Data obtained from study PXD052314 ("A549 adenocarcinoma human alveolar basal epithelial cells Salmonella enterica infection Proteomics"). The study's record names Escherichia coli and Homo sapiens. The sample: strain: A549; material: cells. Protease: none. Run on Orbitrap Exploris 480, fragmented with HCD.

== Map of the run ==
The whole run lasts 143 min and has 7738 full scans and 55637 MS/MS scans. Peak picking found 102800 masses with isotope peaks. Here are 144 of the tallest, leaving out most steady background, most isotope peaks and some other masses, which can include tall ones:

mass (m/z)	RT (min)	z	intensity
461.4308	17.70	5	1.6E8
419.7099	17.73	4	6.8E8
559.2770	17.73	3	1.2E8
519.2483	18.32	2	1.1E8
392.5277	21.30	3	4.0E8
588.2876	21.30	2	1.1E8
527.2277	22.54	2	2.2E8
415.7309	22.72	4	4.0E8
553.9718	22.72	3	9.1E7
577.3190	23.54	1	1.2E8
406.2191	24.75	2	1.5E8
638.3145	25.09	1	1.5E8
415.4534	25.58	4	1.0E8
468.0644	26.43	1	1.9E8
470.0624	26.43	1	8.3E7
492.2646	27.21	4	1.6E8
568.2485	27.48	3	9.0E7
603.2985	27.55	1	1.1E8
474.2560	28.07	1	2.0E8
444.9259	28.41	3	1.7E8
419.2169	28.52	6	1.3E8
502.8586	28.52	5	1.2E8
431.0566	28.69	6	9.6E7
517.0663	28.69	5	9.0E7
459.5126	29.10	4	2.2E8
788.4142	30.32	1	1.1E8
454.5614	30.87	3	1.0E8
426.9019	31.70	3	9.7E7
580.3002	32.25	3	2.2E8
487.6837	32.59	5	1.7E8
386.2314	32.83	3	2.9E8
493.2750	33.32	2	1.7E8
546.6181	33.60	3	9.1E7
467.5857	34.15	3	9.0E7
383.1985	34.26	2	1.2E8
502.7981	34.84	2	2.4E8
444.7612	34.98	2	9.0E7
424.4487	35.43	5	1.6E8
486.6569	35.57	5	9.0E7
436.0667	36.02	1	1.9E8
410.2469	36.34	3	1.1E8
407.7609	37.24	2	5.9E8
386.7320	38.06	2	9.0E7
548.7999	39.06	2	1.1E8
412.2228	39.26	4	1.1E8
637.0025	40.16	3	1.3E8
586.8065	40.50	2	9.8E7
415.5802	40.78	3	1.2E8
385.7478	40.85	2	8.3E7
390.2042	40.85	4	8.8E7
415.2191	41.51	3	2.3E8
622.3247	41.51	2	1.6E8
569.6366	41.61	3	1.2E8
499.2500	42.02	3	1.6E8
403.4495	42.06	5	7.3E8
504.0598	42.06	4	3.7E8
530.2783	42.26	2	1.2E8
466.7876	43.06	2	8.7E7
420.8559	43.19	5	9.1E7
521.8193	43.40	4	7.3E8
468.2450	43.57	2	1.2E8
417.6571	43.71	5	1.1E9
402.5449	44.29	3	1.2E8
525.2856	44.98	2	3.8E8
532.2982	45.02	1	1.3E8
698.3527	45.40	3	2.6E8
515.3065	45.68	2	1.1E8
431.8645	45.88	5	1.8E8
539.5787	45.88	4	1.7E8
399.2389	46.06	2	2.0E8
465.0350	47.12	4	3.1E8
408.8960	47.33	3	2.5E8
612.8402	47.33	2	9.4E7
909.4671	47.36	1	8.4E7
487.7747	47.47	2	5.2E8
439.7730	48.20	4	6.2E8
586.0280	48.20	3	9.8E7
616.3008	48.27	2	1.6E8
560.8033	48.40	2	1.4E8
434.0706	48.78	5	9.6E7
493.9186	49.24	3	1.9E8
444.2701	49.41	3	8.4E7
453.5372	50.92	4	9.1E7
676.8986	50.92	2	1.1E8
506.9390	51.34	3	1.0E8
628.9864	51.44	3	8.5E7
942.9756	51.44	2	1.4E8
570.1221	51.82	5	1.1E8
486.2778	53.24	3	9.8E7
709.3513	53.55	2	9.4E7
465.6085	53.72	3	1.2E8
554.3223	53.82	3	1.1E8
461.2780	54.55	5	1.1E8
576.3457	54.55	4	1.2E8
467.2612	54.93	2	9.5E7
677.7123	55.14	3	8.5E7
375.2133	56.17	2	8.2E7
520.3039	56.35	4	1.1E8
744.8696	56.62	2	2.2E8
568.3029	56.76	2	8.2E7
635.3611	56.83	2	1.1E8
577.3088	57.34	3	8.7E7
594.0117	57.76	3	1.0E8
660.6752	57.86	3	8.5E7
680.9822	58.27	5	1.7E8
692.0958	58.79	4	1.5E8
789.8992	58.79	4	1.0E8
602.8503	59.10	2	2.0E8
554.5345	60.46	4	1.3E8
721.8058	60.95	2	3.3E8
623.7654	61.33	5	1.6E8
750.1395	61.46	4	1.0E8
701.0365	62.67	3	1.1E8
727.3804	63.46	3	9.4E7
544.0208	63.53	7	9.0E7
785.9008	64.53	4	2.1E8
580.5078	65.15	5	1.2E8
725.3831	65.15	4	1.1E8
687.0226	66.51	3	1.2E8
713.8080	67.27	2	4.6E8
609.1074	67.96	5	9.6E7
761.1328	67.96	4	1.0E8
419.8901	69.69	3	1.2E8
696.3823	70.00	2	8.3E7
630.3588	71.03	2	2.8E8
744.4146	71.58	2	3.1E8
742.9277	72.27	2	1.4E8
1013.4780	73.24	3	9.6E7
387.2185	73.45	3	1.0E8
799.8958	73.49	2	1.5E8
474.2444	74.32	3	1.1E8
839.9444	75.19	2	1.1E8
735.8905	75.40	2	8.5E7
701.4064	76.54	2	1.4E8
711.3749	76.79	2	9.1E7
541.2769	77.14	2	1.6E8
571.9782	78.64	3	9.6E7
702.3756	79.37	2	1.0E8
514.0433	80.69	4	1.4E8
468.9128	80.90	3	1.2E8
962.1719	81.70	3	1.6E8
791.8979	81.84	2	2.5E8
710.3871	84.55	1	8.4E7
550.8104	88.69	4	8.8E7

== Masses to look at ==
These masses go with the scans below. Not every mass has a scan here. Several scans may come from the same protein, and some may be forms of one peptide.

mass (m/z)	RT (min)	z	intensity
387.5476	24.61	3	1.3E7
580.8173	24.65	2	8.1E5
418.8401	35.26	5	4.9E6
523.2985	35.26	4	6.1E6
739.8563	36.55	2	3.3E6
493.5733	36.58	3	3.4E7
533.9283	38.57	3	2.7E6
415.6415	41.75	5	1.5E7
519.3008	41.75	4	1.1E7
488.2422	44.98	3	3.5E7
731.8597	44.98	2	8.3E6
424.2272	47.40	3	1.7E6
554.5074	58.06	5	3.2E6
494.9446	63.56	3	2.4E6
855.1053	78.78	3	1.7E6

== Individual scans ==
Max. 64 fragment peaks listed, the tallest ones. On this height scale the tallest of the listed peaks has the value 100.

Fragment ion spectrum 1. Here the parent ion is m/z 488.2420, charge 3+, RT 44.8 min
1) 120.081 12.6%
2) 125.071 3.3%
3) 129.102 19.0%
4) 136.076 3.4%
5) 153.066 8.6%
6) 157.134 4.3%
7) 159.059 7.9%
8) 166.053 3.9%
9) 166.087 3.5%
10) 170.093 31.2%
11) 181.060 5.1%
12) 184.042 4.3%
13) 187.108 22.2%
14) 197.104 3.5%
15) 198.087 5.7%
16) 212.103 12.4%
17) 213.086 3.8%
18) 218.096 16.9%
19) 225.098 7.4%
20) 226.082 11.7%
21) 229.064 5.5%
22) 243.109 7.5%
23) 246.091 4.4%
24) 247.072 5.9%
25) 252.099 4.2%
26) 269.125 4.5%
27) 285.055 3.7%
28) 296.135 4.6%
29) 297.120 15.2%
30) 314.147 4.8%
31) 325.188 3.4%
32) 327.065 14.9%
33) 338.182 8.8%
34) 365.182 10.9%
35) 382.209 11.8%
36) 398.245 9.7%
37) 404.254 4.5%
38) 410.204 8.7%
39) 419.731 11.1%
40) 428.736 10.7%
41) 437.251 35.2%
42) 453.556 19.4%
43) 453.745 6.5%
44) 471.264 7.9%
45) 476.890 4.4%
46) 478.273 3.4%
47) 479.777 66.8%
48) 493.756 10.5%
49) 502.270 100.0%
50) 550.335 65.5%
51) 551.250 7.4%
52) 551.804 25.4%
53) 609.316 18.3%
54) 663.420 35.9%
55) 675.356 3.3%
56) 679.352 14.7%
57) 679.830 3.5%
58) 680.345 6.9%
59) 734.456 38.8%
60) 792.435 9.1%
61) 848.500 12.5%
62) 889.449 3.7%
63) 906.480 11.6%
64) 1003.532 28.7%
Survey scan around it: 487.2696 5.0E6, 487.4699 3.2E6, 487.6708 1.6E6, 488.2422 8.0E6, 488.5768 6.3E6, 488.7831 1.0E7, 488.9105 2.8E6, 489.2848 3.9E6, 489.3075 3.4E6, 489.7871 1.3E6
Peptide candidates: {"NMDVPNIKRNDF": "99%"}
Protein: Eukaryotic translation initiation factor 5A-1 (EIF5A, P63241) (or a close relative)
Peak identities:
| m/z | ion |
|---|---|
| 120.081 | imm(F) |
| 166.087 | y1 |
| 218.096 | a2 |
| 229.064 | b2-NH3 |
| 246.091 | b2 |
| 325.188 | PNI internal |
| 453.745 | y7²⁺ |
| 493.756 | y8-NH3²⁺ |
| 502.270 | y8²⁺ |
| 551.804 | y9²⁺ |
| 609.316 | y10²⁺ |
| 679.352 | y5 |
| 792.435 | y6 |
| 889.449 | y7-NH3 |
| 906.480 | y7 |
| 1003.532 | y8 |

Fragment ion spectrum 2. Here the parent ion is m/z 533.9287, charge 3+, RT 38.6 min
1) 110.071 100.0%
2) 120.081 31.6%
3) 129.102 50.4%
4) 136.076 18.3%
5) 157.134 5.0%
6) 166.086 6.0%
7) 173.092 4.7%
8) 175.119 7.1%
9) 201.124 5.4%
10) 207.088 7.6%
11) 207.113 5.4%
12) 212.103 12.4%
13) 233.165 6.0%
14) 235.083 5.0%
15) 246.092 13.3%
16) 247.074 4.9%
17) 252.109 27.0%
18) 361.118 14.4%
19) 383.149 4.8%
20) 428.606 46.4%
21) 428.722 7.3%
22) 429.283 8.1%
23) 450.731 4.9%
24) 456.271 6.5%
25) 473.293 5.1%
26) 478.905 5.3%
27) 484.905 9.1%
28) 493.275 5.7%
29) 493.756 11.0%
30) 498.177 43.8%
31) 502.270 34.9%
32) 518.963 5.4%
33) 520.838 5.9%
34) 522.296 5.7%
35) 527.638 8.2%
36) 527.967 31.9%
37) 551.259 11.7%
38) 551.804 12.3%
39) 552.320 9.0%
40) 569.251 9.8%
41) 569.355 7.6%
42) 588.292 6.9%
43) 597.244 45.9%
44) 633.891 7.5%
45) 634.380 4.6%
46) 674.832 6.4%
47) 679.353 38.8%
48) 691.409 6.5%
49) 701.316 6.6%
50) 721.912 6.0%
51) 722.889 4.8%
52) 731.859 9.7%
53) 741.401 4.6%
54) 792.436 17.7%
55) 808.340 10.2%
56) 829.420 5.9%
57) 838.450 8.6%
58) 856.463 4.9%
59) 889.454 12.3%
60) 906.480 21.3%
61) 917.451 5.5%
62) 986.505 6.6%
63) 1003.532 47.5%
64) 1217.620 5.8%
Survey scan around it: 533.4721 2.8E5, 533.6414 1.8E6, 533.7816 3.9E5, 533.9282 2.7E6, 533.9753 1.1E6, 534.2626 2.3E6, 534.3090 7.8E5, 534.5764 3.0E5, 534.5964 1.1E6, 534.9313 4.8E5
Compared with scan 1, this peptide measures about 137.06 Da heavier. The peaks in common include scan 1's y1, y5, y6, y7, y8, y8²⁺ and y9²⁺. Shifted by that mass: scan 1's b2 to 383.149 (b3 here).
Peptide candidates: {"HNMDVPNIKRNDF": "99%"}
Protein: Eukaryotic translation initiation factor 5A-1 (EIF5A, P63241) (or a close relative)
Peak identities:
| m/z | ion |
|---|---|
| 110.071 | imm(H) |
| 120.081 | imm(F) |
| 166.086 | y1 |
| 212.103 | PN internal |
| 235.083 | b2-NH3 |
| 246.092 | NM internal |
| 247.074 | MD internal |
| 252.109 | b2 |
| 361.118 | NMD internal |
| 383.149 | b3 |
| 493.756 | y8-NH3²⁺ |
| 498.177 | b4 |
| 502.270 | y8²⁺ |
| 551.259 | y4 |
| 551.804 | y9²⁺ |
| 569.251 | a5 |
| 597.244 | b5 |
| 674.832 | y11²⁺ |
| 679.353 | y5 |
| 731.859 | y12²⁺ |
| 792.436 | y6 |
| 808.340 | b7 |
| 889.454 | y7-NH3 |
| 906.480 | y7 |
| 986.505 | y8-NH3 |
| 1003.532 | y8 |
| 1217.620 | y10 |

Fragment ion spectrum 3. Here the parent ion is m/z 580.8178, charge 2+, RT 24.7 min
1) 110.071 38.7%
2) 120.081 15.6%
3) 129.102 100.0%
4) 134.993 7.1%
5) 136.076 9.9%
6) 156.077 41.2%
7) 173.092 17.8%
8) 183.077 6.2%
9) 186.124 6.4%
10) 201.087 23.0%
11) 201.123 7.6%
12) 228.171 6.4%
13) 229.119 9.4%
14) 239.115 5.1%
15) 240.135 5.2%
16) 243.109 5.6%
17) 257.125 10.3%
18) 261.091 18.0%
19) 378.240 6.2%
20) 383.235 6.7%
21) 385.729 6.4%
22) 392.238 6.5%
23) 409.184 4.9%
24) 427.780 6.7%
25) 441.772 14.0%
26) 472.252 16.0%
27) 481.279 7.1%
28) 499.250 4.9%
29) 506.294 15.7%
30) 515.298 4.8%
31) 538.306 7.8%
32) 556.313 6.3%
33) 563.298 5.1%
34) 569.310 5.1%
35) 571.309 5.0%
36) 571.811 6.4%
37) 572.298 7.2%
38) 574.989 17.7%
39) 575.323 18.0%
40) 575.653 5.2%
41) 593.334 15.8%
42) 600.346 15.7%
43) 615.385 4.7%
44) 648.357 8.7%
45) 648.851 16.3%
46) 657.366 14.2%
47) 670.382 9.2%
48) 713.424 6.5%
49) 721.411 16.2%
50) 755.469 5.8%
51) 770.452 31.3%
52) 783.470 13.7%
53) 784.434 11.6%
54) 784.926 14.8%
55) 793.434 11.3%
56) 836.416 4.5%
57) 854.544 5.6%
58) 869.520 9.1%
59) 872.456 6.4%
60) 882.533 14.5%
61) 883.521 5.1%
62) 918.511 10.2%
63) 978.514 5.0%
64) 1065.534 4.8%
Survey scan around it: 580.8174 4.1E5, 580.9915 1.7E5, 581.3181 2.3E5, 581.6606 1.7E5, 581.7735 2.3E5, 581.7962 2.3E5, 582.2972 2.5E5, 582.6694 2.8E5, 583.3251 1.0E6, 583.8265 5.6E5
Peptide candidates: {"KGRPCKIVEM": "80%", "something unlisted": "20%"}
Protein: Eukaryotic translation initiation factor 5A-1 (EIF5A, P63241) (or a close relative), if the peptide is right
Peak identities:
| m/z | ion |
|---|---|
| 186.124 | b2 |
| 261.091 | y2-H2O |
| 383.235 | b7-H2O²⁺ |
| 392.238 | b7²⁺ |
| 441.772 | b8²⁺ |
| 506.294 | b9²⁺ |
| 571.811 | parent-H2O²⁺ |
| 572.298 | parent-NH3²⁺ |
| 670.382 | b6 |
| 755.469 | a7 |
| 783.470 | b7 |
| 854.544 | a8 |
| 882.533 | b8 |
Probably mixed in: EAVKQGSATVGLKSKTH, 3+, precursor 580.99. Ions: y1 156.077, b2 201.087, y2 257.125, y4 472.252, b5 556.313, y5 600.346, y7 770.452, y8 869.520

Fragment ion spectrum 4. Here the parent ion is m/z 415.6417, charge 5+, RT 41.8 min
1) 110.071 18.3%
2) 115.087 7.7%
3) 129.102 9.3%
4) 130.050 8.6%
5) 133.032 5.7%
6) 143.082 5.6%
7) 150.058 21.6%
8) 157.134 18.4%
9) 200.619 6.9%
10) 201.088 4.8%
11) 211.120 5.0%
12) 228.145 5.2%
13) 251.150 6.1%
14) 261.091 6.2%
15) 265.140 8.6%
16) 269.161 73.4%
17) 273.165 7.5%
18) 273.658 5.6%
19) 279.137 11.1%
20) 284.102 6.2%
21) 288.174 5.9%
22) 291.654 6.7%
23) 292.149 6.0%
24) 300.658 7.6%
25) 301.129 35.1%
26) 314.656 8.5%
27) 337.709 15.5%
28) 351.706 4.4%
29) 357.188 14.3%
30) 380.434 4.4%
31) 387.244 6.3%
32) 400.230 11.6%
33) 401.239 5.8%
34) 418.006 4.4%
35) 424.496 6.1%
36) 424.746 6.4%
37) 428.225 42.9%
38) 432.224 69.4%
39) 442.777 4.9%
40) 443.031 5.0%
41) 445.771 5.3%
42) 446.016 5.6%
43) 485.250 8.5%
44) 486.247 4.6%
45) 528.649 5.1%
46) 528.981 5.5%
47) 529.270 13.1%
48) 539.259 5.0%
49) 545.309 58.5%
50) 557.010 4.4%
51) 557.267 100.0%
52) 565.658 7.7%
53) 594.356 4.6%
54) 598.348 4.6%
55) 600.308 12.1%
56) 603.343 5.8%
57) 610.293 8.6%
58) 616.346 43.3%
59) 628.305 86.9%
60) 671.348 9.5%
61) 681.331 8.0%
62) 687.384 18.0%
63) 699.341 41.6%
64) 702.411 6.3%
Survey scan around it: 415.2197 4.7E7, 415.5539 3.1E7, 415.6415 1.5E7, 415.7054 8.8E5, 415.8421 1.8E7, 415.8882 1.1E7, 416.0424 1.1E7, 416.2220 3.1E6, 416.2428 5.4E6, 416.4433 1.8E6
Peptide candidates: {"RKNGFVVLKGRPCKIVEM": "90%"}
Protein: Eukaryotic translation initiation factor 5A-1 (EIF5A, P63241) (or a close relative)
Peak identities:
| m/z | ion |
|---|---|
| 150.058 | y1 |
| 261.091 | y2-H2O |
| 351.706 | b6²⁺ |
| 401.239 | b7²⁺ |
| 528.649 | b14³⁺ |
| 528.981 | b14³⁺ isotope |
| 603.343 | b5 |
| 702.411 | b6 |
Probably mixed in: AREAEAAIYHL, 3+, precursor 415.22. Ions: b2 228.145, y2 269.161, b3 357.188, b4 428.225, y3 432.224, y4 545.309, b5 557.267, y5 616.346, b6 628.305, y6 687.384, b7 699.341

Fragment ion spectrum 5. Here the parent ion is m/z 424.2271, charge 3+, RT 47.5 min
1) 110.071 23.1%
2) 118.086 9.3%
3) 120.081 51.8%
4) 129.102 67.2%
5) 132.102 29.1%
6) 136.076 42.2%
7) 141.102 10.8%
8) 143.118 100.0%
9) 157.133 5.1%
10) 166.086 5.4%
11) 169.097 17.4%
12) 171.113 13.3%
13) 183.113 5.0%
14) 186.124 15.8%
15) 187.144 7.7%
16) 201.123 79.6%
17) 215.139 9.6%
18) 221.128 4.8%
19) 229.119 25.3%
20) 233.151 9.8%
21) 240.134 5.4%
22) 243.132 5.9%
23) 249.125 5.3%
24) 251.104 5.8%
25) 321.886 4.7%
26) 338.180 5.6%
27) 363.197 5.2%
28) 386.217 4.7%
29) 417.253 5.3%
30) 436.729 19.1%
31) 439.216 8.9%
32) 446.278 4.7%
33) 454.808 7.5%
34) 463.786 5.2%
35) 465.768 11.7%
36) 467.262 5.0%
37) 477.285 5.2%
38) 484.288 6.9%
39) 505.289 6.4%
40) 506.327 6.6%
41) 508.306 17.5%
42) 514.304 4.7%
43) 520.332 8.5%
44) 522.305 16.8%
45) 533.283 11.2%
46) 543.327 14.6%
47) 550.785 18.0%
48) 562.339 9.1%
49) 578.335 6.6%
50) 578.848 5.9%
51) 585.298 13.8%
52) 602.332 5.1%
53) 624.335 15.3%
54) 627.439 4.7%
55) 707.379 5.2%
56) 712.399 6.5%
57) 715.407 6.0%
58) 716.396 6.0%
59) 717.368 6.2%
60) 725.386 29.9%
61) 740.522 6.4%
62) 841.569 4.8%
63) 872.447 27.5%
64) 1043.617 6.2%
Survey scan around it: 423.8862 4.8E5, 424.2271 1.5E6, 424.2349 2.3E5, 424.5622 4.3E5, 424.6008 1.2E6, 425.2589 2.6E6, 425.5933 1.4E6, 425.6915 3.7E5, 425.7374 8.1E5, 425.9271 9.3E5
Peptide candidates: {"GIDIFTGKKYE": "99%"}
Protein: Eukaryotic translation initiation factor 5A-1 (EIF5A, P63241) (or a close relative)
Peak identities:
| m/z | ion |
|---|---|
| 120.081 | imm(F) |
| 136.076 | imm(Y) |
| 143.118 | a2 |
| 171.113 | b2 |
| 363.197 | y6²⁺ |
| 436.729 | y7²⁺ |
| 439.216 | y3 |
| 477.285 | GKKY internal |
| 550.785 | y9²⁺ |
| 624.335 | y5 |
| 707.379 | y6-H2O |
| 725.386 | y6 |
| 872.447 | y7 |

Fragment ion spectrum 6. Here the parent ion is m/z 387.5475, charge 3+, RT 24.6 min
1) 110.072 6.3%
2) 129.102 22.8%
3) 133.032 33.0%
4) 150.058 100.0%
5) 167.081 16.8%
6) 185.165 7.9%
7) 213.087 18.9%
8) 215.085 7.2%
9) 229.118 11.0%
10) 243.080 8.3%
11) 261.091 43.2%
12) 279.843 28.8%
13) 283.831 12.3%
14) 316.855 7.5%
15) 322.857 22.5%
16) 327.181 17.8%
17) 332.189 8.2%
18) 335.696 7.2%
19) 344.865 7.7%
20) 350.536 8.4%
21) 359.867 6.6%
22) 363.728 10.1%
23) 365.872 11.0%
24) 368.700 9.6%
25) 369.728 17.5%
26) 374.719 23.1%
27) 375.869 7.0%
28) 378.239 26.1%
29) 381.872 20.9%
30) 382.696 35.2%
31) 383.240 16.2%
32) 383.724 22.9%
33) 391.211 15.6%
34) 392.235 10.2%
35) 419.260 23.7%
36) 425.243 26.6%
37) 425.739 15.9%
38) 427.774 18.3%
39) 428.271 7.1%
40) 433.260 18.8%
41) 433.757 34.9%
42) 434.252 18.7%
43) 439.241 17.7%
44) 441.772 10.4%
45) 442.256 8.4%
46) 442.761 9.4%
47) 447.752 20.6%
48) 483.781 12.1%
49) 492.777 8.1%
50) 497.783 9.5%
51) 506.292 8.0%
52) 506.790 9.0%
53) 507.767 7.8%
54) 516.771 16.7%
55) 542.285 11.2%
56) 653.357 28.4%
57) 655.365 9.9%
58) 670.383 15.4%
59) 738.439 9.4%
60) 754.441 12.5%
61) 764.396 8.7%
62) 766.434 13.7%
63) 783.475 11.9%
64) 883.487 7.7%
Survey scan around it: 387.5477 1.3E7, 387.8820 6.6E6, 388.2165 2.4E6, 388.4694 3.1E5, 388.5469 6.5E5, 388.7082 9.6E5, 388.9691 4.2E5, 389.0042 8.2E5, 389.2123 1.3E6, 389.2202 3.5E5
Peptide candidates: {"KGRPCKIVEM": "98%"}
Protein: Eukaryotic translation initiation factor 5A-1 (EIF5A, P63241) (or a close relative)
Peak identities:
| m/z | ion |
|---|---|
| 150.058 | y1 |
| 261.091 | y2-H2O |
| 327.181 | b6-NH3²⁺ |
| 335.696 | b6²⁺ |
| 381.872 | parent-NH3³⁺ |
| 383.724 | b7-NH3²⁺ |
| 392.235 | b7²⁺ |
| 433.260 | b8-NH3²⁺ |
| 441.772 | b8²⁺ |
| 497.783 | b9-NH3²⁺ |
| 506.292 | b9²⁺ |
| 506.790 | b9²⁺ isotope |
| 507.767 | y9-H2O²⁺ |
| 516.771 | y9²⁺ |
| 542.285 | b5 |
| 653.357 | b6-NH3 |
| 670.383 | b6 |
| 766.434 | b7-NH3 |
| 783.475 | b7 |

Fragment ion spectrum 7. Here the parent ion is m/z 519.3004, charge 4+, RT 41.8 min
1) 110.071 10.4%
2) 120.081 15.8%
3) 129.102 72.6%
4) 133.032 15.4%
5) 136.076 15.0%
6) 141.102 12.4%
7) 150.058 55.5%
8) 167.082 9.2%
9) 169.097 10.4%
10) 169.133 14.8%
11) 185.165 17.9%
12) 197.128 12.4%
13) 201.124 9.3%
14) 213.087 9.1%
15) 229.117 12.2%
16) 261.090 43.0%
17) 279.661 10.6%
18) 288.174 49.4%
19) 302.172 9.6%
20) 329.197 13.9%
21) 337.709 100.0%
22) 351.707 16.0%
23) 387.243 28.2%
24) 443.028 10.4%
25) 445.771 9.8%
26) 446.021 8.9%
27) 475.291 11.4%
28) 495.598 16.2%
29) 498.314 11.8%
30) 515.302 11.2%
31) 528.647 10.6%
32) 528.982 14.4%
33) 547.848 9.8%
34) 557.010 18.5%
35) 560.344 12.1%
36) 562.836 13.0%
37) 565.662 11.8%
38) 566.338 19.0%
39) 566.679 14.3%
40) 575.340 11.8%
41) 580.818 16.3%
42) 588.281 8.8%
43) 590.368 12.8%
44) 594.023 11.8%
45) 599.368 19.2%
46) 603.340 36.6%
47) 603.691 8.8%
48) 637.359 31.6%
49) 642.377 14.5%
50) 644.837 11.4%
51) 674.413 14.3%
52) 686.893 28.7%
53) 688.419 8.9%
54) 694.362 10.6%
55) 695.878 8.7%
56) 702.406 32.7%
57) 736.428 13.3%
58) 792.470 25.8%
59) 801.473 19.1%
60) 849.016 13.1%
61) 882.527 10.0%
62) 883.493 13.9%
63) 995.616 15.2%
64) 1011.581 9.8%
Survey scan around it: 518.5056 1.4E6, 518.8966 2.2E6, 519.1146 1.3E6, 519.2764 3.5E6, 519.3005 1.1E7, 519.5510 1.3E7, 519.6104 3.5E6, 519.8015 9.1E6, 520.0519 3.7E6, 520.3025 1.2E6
Same neutral mass as scan 4, at another charge and at about the same time. Recurring here: scan 4's b5, b6, b6²⁺, b14³⁺ and y1.
Peptide candidates: {"RKNGFVVLKGRPCKIVEM": "90%"}
Protein: Eukaryotic translation initiation factor 5A-1 (EIF5A, P63241) (or a close relative)
Peak identities:
| m/z | ion |
|---|---|
| 120.081 | imm(F) |
| 150.058 | y1 |
| 261.090 | y2-H2O |
| 302.172 | b5²⁺ |
| 351.707 | b6²⁺ |
| 528.647 | b14³⁺ |
| 528.982 | b14³⁺ isotope |
| 566.338 | b15³⁺ |
| 575.340 | a5 |
| 580.818 | y10²⁺ |
| 599.368 | b16³⁺ |
| 603.340 | b5 |
| 637.359 | y11²⁺ |
| 642.377 | b17³⁺ |
| 674.413 | a6 |
| 686.893 | y12²⁺ |
| 702.406 | b6 |
| 736.428 | y13²⁺ |
| 792.470 | b14²⁺ |
| 801.473 | b7 |
| 849.016 | b15²⁺ |

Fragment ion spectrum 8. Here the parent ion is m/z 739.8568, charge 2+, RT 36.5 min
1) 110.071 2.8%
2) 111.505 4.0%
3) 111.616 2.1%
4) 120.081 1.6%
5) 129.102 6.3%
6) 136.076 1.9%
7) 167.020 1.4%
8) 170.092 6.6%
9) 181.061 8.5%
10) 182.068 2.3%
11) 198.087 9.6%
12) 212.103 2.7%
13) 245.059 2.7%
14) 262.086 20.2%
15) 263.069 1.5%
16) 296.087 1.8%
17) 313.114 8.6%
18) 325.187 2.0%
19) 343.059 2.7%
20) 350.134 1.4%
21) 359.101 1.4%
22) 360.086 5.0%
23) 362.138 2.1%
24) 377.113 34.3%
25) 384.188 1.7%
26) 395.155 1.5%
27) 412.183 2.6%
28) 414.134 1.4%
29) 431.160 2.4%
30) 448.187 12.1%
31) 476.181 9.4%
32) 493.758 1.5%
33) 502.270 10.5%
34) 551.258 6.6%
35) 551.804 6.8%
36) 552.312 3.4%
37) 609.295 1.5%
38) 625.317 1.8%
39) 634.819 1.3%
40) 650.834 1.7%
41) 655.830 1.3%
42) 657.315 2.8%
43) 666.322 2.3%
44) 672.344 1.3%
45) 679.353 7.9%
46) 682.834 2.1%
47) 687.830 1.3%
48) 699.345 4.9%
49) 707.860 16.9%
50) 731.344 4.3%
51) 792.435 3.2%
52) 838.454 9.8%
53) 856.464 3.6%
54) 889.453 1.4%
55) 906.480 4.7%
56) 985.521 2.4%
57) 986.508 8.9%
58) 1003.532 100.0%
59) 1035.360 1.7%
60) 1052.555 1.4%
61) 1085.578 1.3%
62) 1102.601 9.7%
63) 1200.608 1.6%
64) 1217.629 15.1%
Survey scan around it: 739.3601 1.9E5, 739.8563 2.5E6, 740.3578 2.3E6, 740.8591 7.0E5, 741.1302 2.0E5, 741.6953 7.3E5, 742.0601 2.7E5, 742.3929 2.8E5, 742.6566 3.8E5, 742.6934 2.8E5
Compared with scan 1, the neutral mass is about 15.99 Da heavier. Shared peaks include scan 1's y5, y6, y7, y8, y8²⁺ and y9²⁺. Shifted by that mass: scan 1's b2 to 262.086.
Peptide candidates: {"NM(ox)DVPNIKRNDF": "99%"}
Protein: Eukaryotic translation initiation factor 5A-1 (EIF5A, P63241) (or a close relative)
Peak identities:
| m/z | ion |
|---|---|
| 120.081 | imm(F) |
| 198.087 | b2-CH4SO |
| 212.103 | PN internal |
| 245.059 | b2-NH3 |
| 262.086 | b2 |
| 263.069 | M(ox)D internal |
| 313.114 | b3-CH4SO |
| 325.187 | PNI internal |
| 359.101 | b3-H2O |
| 360.086 | b3-NH3 |
| 362.138 | M(ox)DV internal |
| 377.113 | b3 |
| 395.155 | y3 |
| 412.183 | b4-CH4SO |
| 448.187 | a4 |
| 476.181 | b4 |
| 493.758 | y8-NH3²⁺ |
| 502.270 | y8²⁺ |
| 551.258 | y4 |
| 551.804 | y9²⁺ |
| 650.834 | y11-CH4SO²⁺ |
| 657.315 | b11²⁺ |
| 679.353 | y5 |
| 682.834 | y11²⁺ |
| 707.860 | parent-CH4SO²⁺ |
| 731.344 | parent-NH3²⁺ |
| 792.435 | y6 |
| 889.453 | y7-NH3 |
| 906.480 | y7 |
| 985.521 | y8-H2O |
| 986.508 | y8-NH3 |
| 1003.532 | y8 |
| 1085.578 | y9-NH3 |
| 1102.601 | y9 |
| 1200.608 | y10-NH3 |
| 1217.629 | y10 |

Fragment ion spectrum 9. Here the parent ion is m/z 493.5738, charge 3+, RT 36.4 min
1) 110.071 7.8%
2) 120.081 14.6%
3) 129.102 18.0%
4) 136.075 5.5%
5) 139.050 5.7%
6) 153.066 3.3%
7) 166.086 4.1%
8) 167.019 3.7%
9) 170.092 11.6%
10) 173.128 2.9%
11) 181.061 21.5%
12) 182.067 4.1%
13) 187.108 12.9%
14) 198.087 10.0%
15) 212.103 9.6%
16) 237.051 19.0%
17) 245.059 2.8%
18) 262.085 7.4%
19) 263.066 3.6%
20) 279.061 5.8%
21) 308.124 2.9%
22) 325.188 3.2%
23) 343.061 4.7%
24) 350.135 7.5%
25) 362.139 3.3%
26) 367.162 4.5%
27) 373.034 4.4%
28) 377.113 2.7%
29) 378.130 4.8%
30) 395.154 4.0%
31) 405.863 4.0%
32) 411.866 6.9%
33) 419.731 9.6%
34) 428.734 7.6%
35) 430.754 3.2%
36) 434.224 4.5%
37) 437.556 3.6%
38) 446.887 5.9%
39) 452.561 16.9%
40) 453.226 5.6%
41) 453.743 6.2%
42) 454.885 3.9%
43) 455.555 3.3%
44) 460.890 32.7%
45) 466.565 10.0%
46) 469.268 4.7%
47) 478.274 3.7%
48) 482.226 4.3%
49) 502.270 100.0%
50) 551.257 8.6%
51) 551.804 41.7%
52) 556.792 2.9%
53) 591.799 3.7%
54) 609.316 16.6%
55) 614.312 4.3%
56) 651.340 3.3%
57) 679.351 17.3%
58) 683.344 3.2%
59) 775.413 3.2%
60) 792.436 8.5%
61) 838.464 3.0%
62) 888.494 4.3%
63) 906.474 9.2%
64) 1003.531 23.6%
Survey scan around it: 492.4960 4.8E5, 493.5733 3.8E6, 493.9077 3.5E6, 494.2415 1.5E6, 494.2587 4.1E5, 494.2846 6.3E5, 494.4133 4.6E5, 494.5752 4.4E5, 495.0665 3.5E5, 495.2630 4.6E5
Same neutral mass as scan 8, at another charge and at about the same time. Shared peaks include that scan's y3, y4, y5, y6, y7, y8, y8²⁺ and y9²⁺.
Peptide candidates: {"NM(ox)DVPNIKRNDF": "99%"}
Protein: Eukaryotic translation initiation factor 5A-1 (EIF5A, P63241) (or a close relative)
Peak identities:
| m/z | ion |
|---|---|
| 120.081 | imm(F) |
| 166.086 | y1 |
| 198.087 | b2-CH4SO |
| 212.103 | PN internal |
| 245.059 | b2-NH3 |
| 262.085 | b2 |
| 325.188 | PNI internal |
| 362.139 | M(ox)DV internal |
| 377.113 | b3 |
| 378.130 | y3-NH3 |
| 395.154 | y3 |
| 453.743 | y7²⁺ |
| 502.270 | y8²⁺ |
| 551.257 | y4 |
| 551.804 | y9²⁺ |
| 609.316 | y10²⁺ |
| 679.351 | y5 |
| 775.413 | y6-NH3 |
| 792.436 | y6 |
| 906.474 | y7 |
| 1003.531 | y8 |

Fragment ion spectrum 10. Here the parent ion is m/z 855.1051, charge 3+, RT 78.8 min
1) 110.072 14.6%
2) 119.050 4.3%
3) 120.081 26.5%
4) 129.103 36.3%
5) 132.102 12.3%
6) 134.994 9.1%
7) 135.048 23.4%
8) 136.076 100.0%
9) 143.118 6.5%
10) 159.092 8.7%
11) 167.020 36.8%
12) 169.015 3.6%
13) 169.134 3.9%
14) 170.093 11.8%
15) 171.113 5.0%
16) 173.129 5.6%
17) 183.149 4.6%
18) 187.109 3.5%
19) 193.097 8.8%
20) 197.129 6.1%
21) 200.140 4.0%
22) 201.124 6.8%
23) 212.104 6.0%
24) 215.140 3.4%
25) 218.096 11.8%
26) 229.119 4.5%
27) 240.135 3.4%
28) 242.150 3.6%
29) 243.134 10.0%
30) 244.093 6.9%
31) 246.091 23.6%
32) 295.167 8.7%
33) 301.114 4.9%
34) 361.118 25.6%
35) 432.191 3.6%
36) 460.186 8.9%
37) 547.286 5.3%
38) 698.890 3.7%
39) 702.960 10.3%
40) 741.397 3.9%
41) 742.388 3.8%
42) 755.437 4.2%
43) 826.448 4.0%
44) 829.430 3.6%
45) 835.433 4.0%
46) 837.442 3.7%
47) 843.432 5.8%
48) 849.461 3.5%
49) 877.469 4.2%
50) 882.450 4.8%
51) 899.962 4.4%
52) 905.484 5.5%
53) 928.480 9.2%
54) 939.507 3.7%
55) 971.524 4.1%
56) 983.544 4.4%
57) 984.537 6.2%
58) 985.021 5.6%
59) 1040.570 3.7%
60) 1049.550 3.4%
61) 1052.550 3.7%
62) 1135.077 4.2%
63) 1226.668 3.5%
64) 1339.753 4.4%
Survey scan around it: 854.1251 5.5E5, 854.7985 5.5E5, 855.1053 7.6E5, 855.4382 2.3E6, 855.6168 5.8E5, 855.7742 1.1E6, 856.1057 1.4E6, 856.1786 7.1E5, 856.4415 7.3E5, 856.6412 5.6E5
Peptide candidates: {"NMDVPNIKRNDFQLIGIQDGYL": "90%"}
Protein: Eukaryotic translation initiation factor 5A-1 (EIF5A, P63241) (or a close relative)
Peak identities:
| m/z | ion |
|---|---|
| 120.081 | imm(F) |
| 132.102 | y1 |
| 136.076 | imm(Y) |
| 143.118 | IG-CO internal |
| 169.134 | VP-CO internal |
| 171.113 | IG internal |
| 197.129 | VP internal |
| 212.104 | PN internal |
| 218.096 | a2 |
| 242.150 | QL internal |
| 244.093 | QD internal |
| 246.091 | b2 |
| 295.167 | y2 |
| 301.114 | QDG internal |
| 361.118 | b3 |
| 432.191 | a4 |
| 460.186 | b4 |
| 843.432 | b14²⁺ |
| 899.962 | b15²⁺ |
| 928.480 | b16²⁺ |
| 985.021 | b17²⁺ |
| 1135.077 | b20²⁺ |

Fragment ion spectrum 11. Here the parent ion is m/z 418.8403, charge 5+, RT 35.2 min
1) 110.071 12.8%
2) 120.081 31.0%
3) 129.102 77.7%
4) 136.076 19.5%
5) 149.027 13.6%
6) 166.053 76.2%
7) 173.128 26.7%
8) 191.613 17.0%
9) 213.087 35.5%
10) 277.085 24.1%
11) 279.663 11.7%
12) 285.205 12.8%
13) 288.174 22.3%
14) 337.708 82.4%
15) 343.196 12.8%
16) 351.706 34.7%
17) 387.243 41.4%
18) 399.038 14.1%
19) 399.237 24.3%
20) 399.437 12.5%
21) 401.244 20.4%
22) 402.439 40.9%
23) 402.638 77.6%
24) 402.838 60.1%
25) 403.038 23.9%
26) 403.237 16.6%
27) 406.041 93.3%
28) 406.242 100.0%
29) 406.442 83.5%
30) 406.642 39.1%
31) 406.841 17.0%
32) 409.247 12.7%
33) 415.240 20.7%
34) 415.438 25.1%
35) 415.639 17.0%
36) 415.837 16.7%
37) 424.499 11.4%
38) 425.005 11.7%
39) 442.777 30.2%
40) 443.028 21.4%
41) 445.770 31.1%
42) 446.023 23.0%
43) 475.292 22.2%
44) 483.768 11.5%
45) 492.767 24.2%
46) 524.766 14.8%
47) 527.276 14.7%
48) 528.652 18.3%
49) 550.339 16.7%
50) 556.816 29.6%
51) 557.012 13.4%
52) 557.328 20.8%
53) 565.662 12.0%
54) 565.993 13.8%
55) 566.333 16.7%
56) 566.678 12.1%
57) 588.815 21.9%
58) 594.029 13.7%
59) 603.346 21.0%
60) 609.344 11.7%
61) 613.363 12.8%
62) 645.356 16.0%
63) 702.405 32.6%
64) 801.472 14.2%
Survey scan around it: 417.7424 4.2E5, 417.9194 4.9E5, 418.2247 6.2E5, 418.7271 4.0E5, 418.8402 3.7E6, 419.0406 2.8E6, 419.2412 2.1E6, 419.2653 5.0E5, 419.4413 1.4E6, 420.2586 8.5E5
Against scan 7, the neutral mass is about 15.99 Da heavier. Recurring here: that scan's b5, b6, b6²⁺, b7, b14³⁺ and b15³⁺. Shifted by that mass, divided by the ion's charge: that scan's y1 to 166.053, y10²⁺ to 588.815, y11²⁺ to 645.356.
Peptide candidates: {"RKNGFVVLKGRPCKIVEM(ox)": "99%"}
Protein: Eukaryotic translation initiation factor 5A-1 (EIF5A, P63241) (or a close relative)
Peak identities:
| m/z | ion |
|---|---|
| 120.081 | imm(F) |
| 166.053 | y1 |
| 191.613 | b3-NH3²⁺ |
| 277.085 | y2-H2O |
| 285.205 | b2 |
| 343.196 | b6-NH3²⁺ |
| 351.706 | b6²⁺ |
| 401.244 | b7²⁺ |
| 403.237 | GFVV internal |
| 406.041 | parent-CH4SO⁵⁺ |
| 406.242 | parent-CH4SO⁵⁺ isotope |
| 406.442 | parent-CH4SO⁵⁺ 2nd isotope |
| 406.642 | parent-CH4SO⁵⁺ 3rd isotope |
| 415.240 | parent-H2O⁵⁺ |
| 415.438 | parent-NH3⁵⁺ |
| 415.639 | parent-NH3⁵⁺ isotope |
| 415.837 | parent-NH3⁵⁺ 2nd isotope |
| 492.767 | y9-CH4SO²⁺ |
| 524.766 | y9²⁺ |
| 528.652 | b14³⁺ |
| 550.339 | b10²⁺ |
| 556.816 | y10-CH4SO²⁺ |
| 566.333 | b15³⁺ |
| 588.815 | y10²⁺ |
| 603.346 | b5 |
| 645.356 | y11²⁺ |
| 702.405 | b6 |
| 801.472 | b7 |

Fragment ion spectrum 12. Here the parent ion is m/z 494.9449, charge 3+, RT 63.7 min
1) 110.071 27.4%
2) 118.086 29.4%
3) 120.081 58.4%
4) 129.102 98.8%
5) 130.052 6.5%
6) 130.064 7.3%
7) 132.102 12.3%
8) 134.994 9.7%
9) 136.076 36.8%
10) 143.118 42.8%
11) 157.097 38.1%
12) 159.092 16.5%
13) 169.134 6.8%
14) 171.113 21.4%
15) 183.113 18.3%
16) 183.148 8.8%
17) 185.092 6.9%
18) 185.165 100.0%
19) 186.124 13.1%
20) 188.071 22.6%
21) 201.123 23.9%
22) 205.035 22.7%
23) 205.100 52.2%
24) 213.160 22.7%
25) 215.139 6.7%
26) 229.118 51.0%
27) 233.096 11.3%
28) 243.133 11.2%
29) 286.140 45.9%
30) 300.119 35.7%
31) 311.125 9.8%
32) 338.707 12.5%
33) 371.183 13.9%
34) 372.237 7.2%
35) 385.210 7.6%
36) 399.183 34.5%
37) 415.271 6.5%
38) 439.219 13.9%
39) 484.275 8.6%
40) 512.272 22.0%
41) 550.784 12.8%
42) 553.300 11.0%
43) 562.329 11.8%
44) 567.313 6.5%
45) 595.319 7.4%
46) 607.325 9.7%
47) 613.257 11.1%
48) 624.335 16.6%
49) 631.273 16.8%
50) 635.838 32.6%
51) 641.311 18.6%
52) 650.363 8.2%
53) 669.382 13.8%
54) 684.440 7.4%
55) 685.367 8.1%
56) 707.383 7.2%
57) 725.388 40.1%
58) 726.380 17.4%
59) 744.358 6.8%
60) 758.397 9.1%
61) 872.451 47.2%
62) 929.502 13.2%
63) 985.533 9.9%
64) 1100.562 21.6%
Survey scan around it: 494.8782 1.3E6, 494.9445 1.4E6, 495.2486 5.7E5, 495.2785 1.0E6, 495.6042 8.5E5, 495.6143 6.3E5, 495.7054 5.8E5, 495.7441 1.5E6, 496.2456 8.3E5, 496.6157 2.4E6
Against scan 5, this peptide measures about 212.15 Da heavier. Recurring here: that scan's y3, y5, y6, y7 and y9²⁺.
Peptide candidates: {"LVGIDIFTGKKYE": "99%"}
Protein: Eukaryotic translation initiation factor 5A-1 (EIF5A, P63241) (or a close relative)
Peak identities:
| m/z | ion |
|---|---|
| 120.081 | imm(F) |
| 130.052 | y1-H2O |
| 136.076 | imm(Y) |
| 185.165 | a2 |
| 213.160 | b2 |
| 286.140 | GID internal |
| 311.125 | y2 |
| 385.210 | VGID internal |
| 439.219 | y3 |
| 550.784 | y9²⁺ |
| 567.313 | y4 |
| 607.325 | y10²⁺ |
| 624.335 | y5 |
| 635.838 | y11²⁺ |
| 685.367 | y12²⁺ |
| 725.388 | y6 |
| 872.451 | y7 |
| 985.533 | y8 |
| 1100.562 | y9 |

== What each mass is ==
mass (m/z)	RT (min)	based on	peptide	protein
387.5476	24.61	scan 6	KGRPCKIVEM	EIF5A (or a close relative)
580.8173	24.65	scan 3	KGRPCKIVEM (uncertain)	EIF5A (or a close relative), if the peptide is right
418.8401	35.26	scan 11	RKNGFVVLKGRPCKIVEM(ox)	EIF5A (or a close relative)
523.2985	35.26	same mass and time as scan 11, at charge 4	RKNGFVVLKGRPCKIVEM(ox)	EIF5A (or a close relative)
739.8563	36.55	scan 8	NM(ox)DVPNIKRNDF	EIF5A (or a close relative)
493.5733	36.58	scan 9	NM(ox)DVPNIKRNDF	EIF5A (or a close relative)
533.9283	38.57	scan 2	HNMDVPNIKRNDF	EIF5A (or a close relative)
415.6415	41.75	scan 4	RKNGFVVLKGRPCKIVEM	EIF5A (or a close relative)
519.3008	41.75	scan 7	RKNGFVVLKGRPCKIVEM	EIF5A (or a close relative)
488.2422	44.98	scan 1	NMDVPNIKRNDF	EIF5A (or a close relative)
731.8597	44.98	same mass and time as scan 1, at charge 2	NMDVPNIKRNDF	EIF5A (or a close relative)
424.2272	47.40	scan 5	GIDIFTGKKYE	EIF5A (or a close relative)
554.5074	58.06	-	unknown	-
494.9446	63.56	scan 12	LVGIDIFTGKKYE	EIF5A (or a close relative)
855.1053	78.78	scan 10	NMDVPNIKRNDFQLIGIQDGYL	EIF5A (or a close relative)

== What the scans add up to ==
- Scans 1, 2, 4, 5, 6, 7, 8, 9, 10, 11 and 12: 7 peptides of Eukaryotic translation initiation factor 5A-1 (EIF5A, P63241). These scans cover residues 26-43, 58-70 and 77-99 of its 154 residues. Each could also come from a close relative. Scan 3 may belong here too.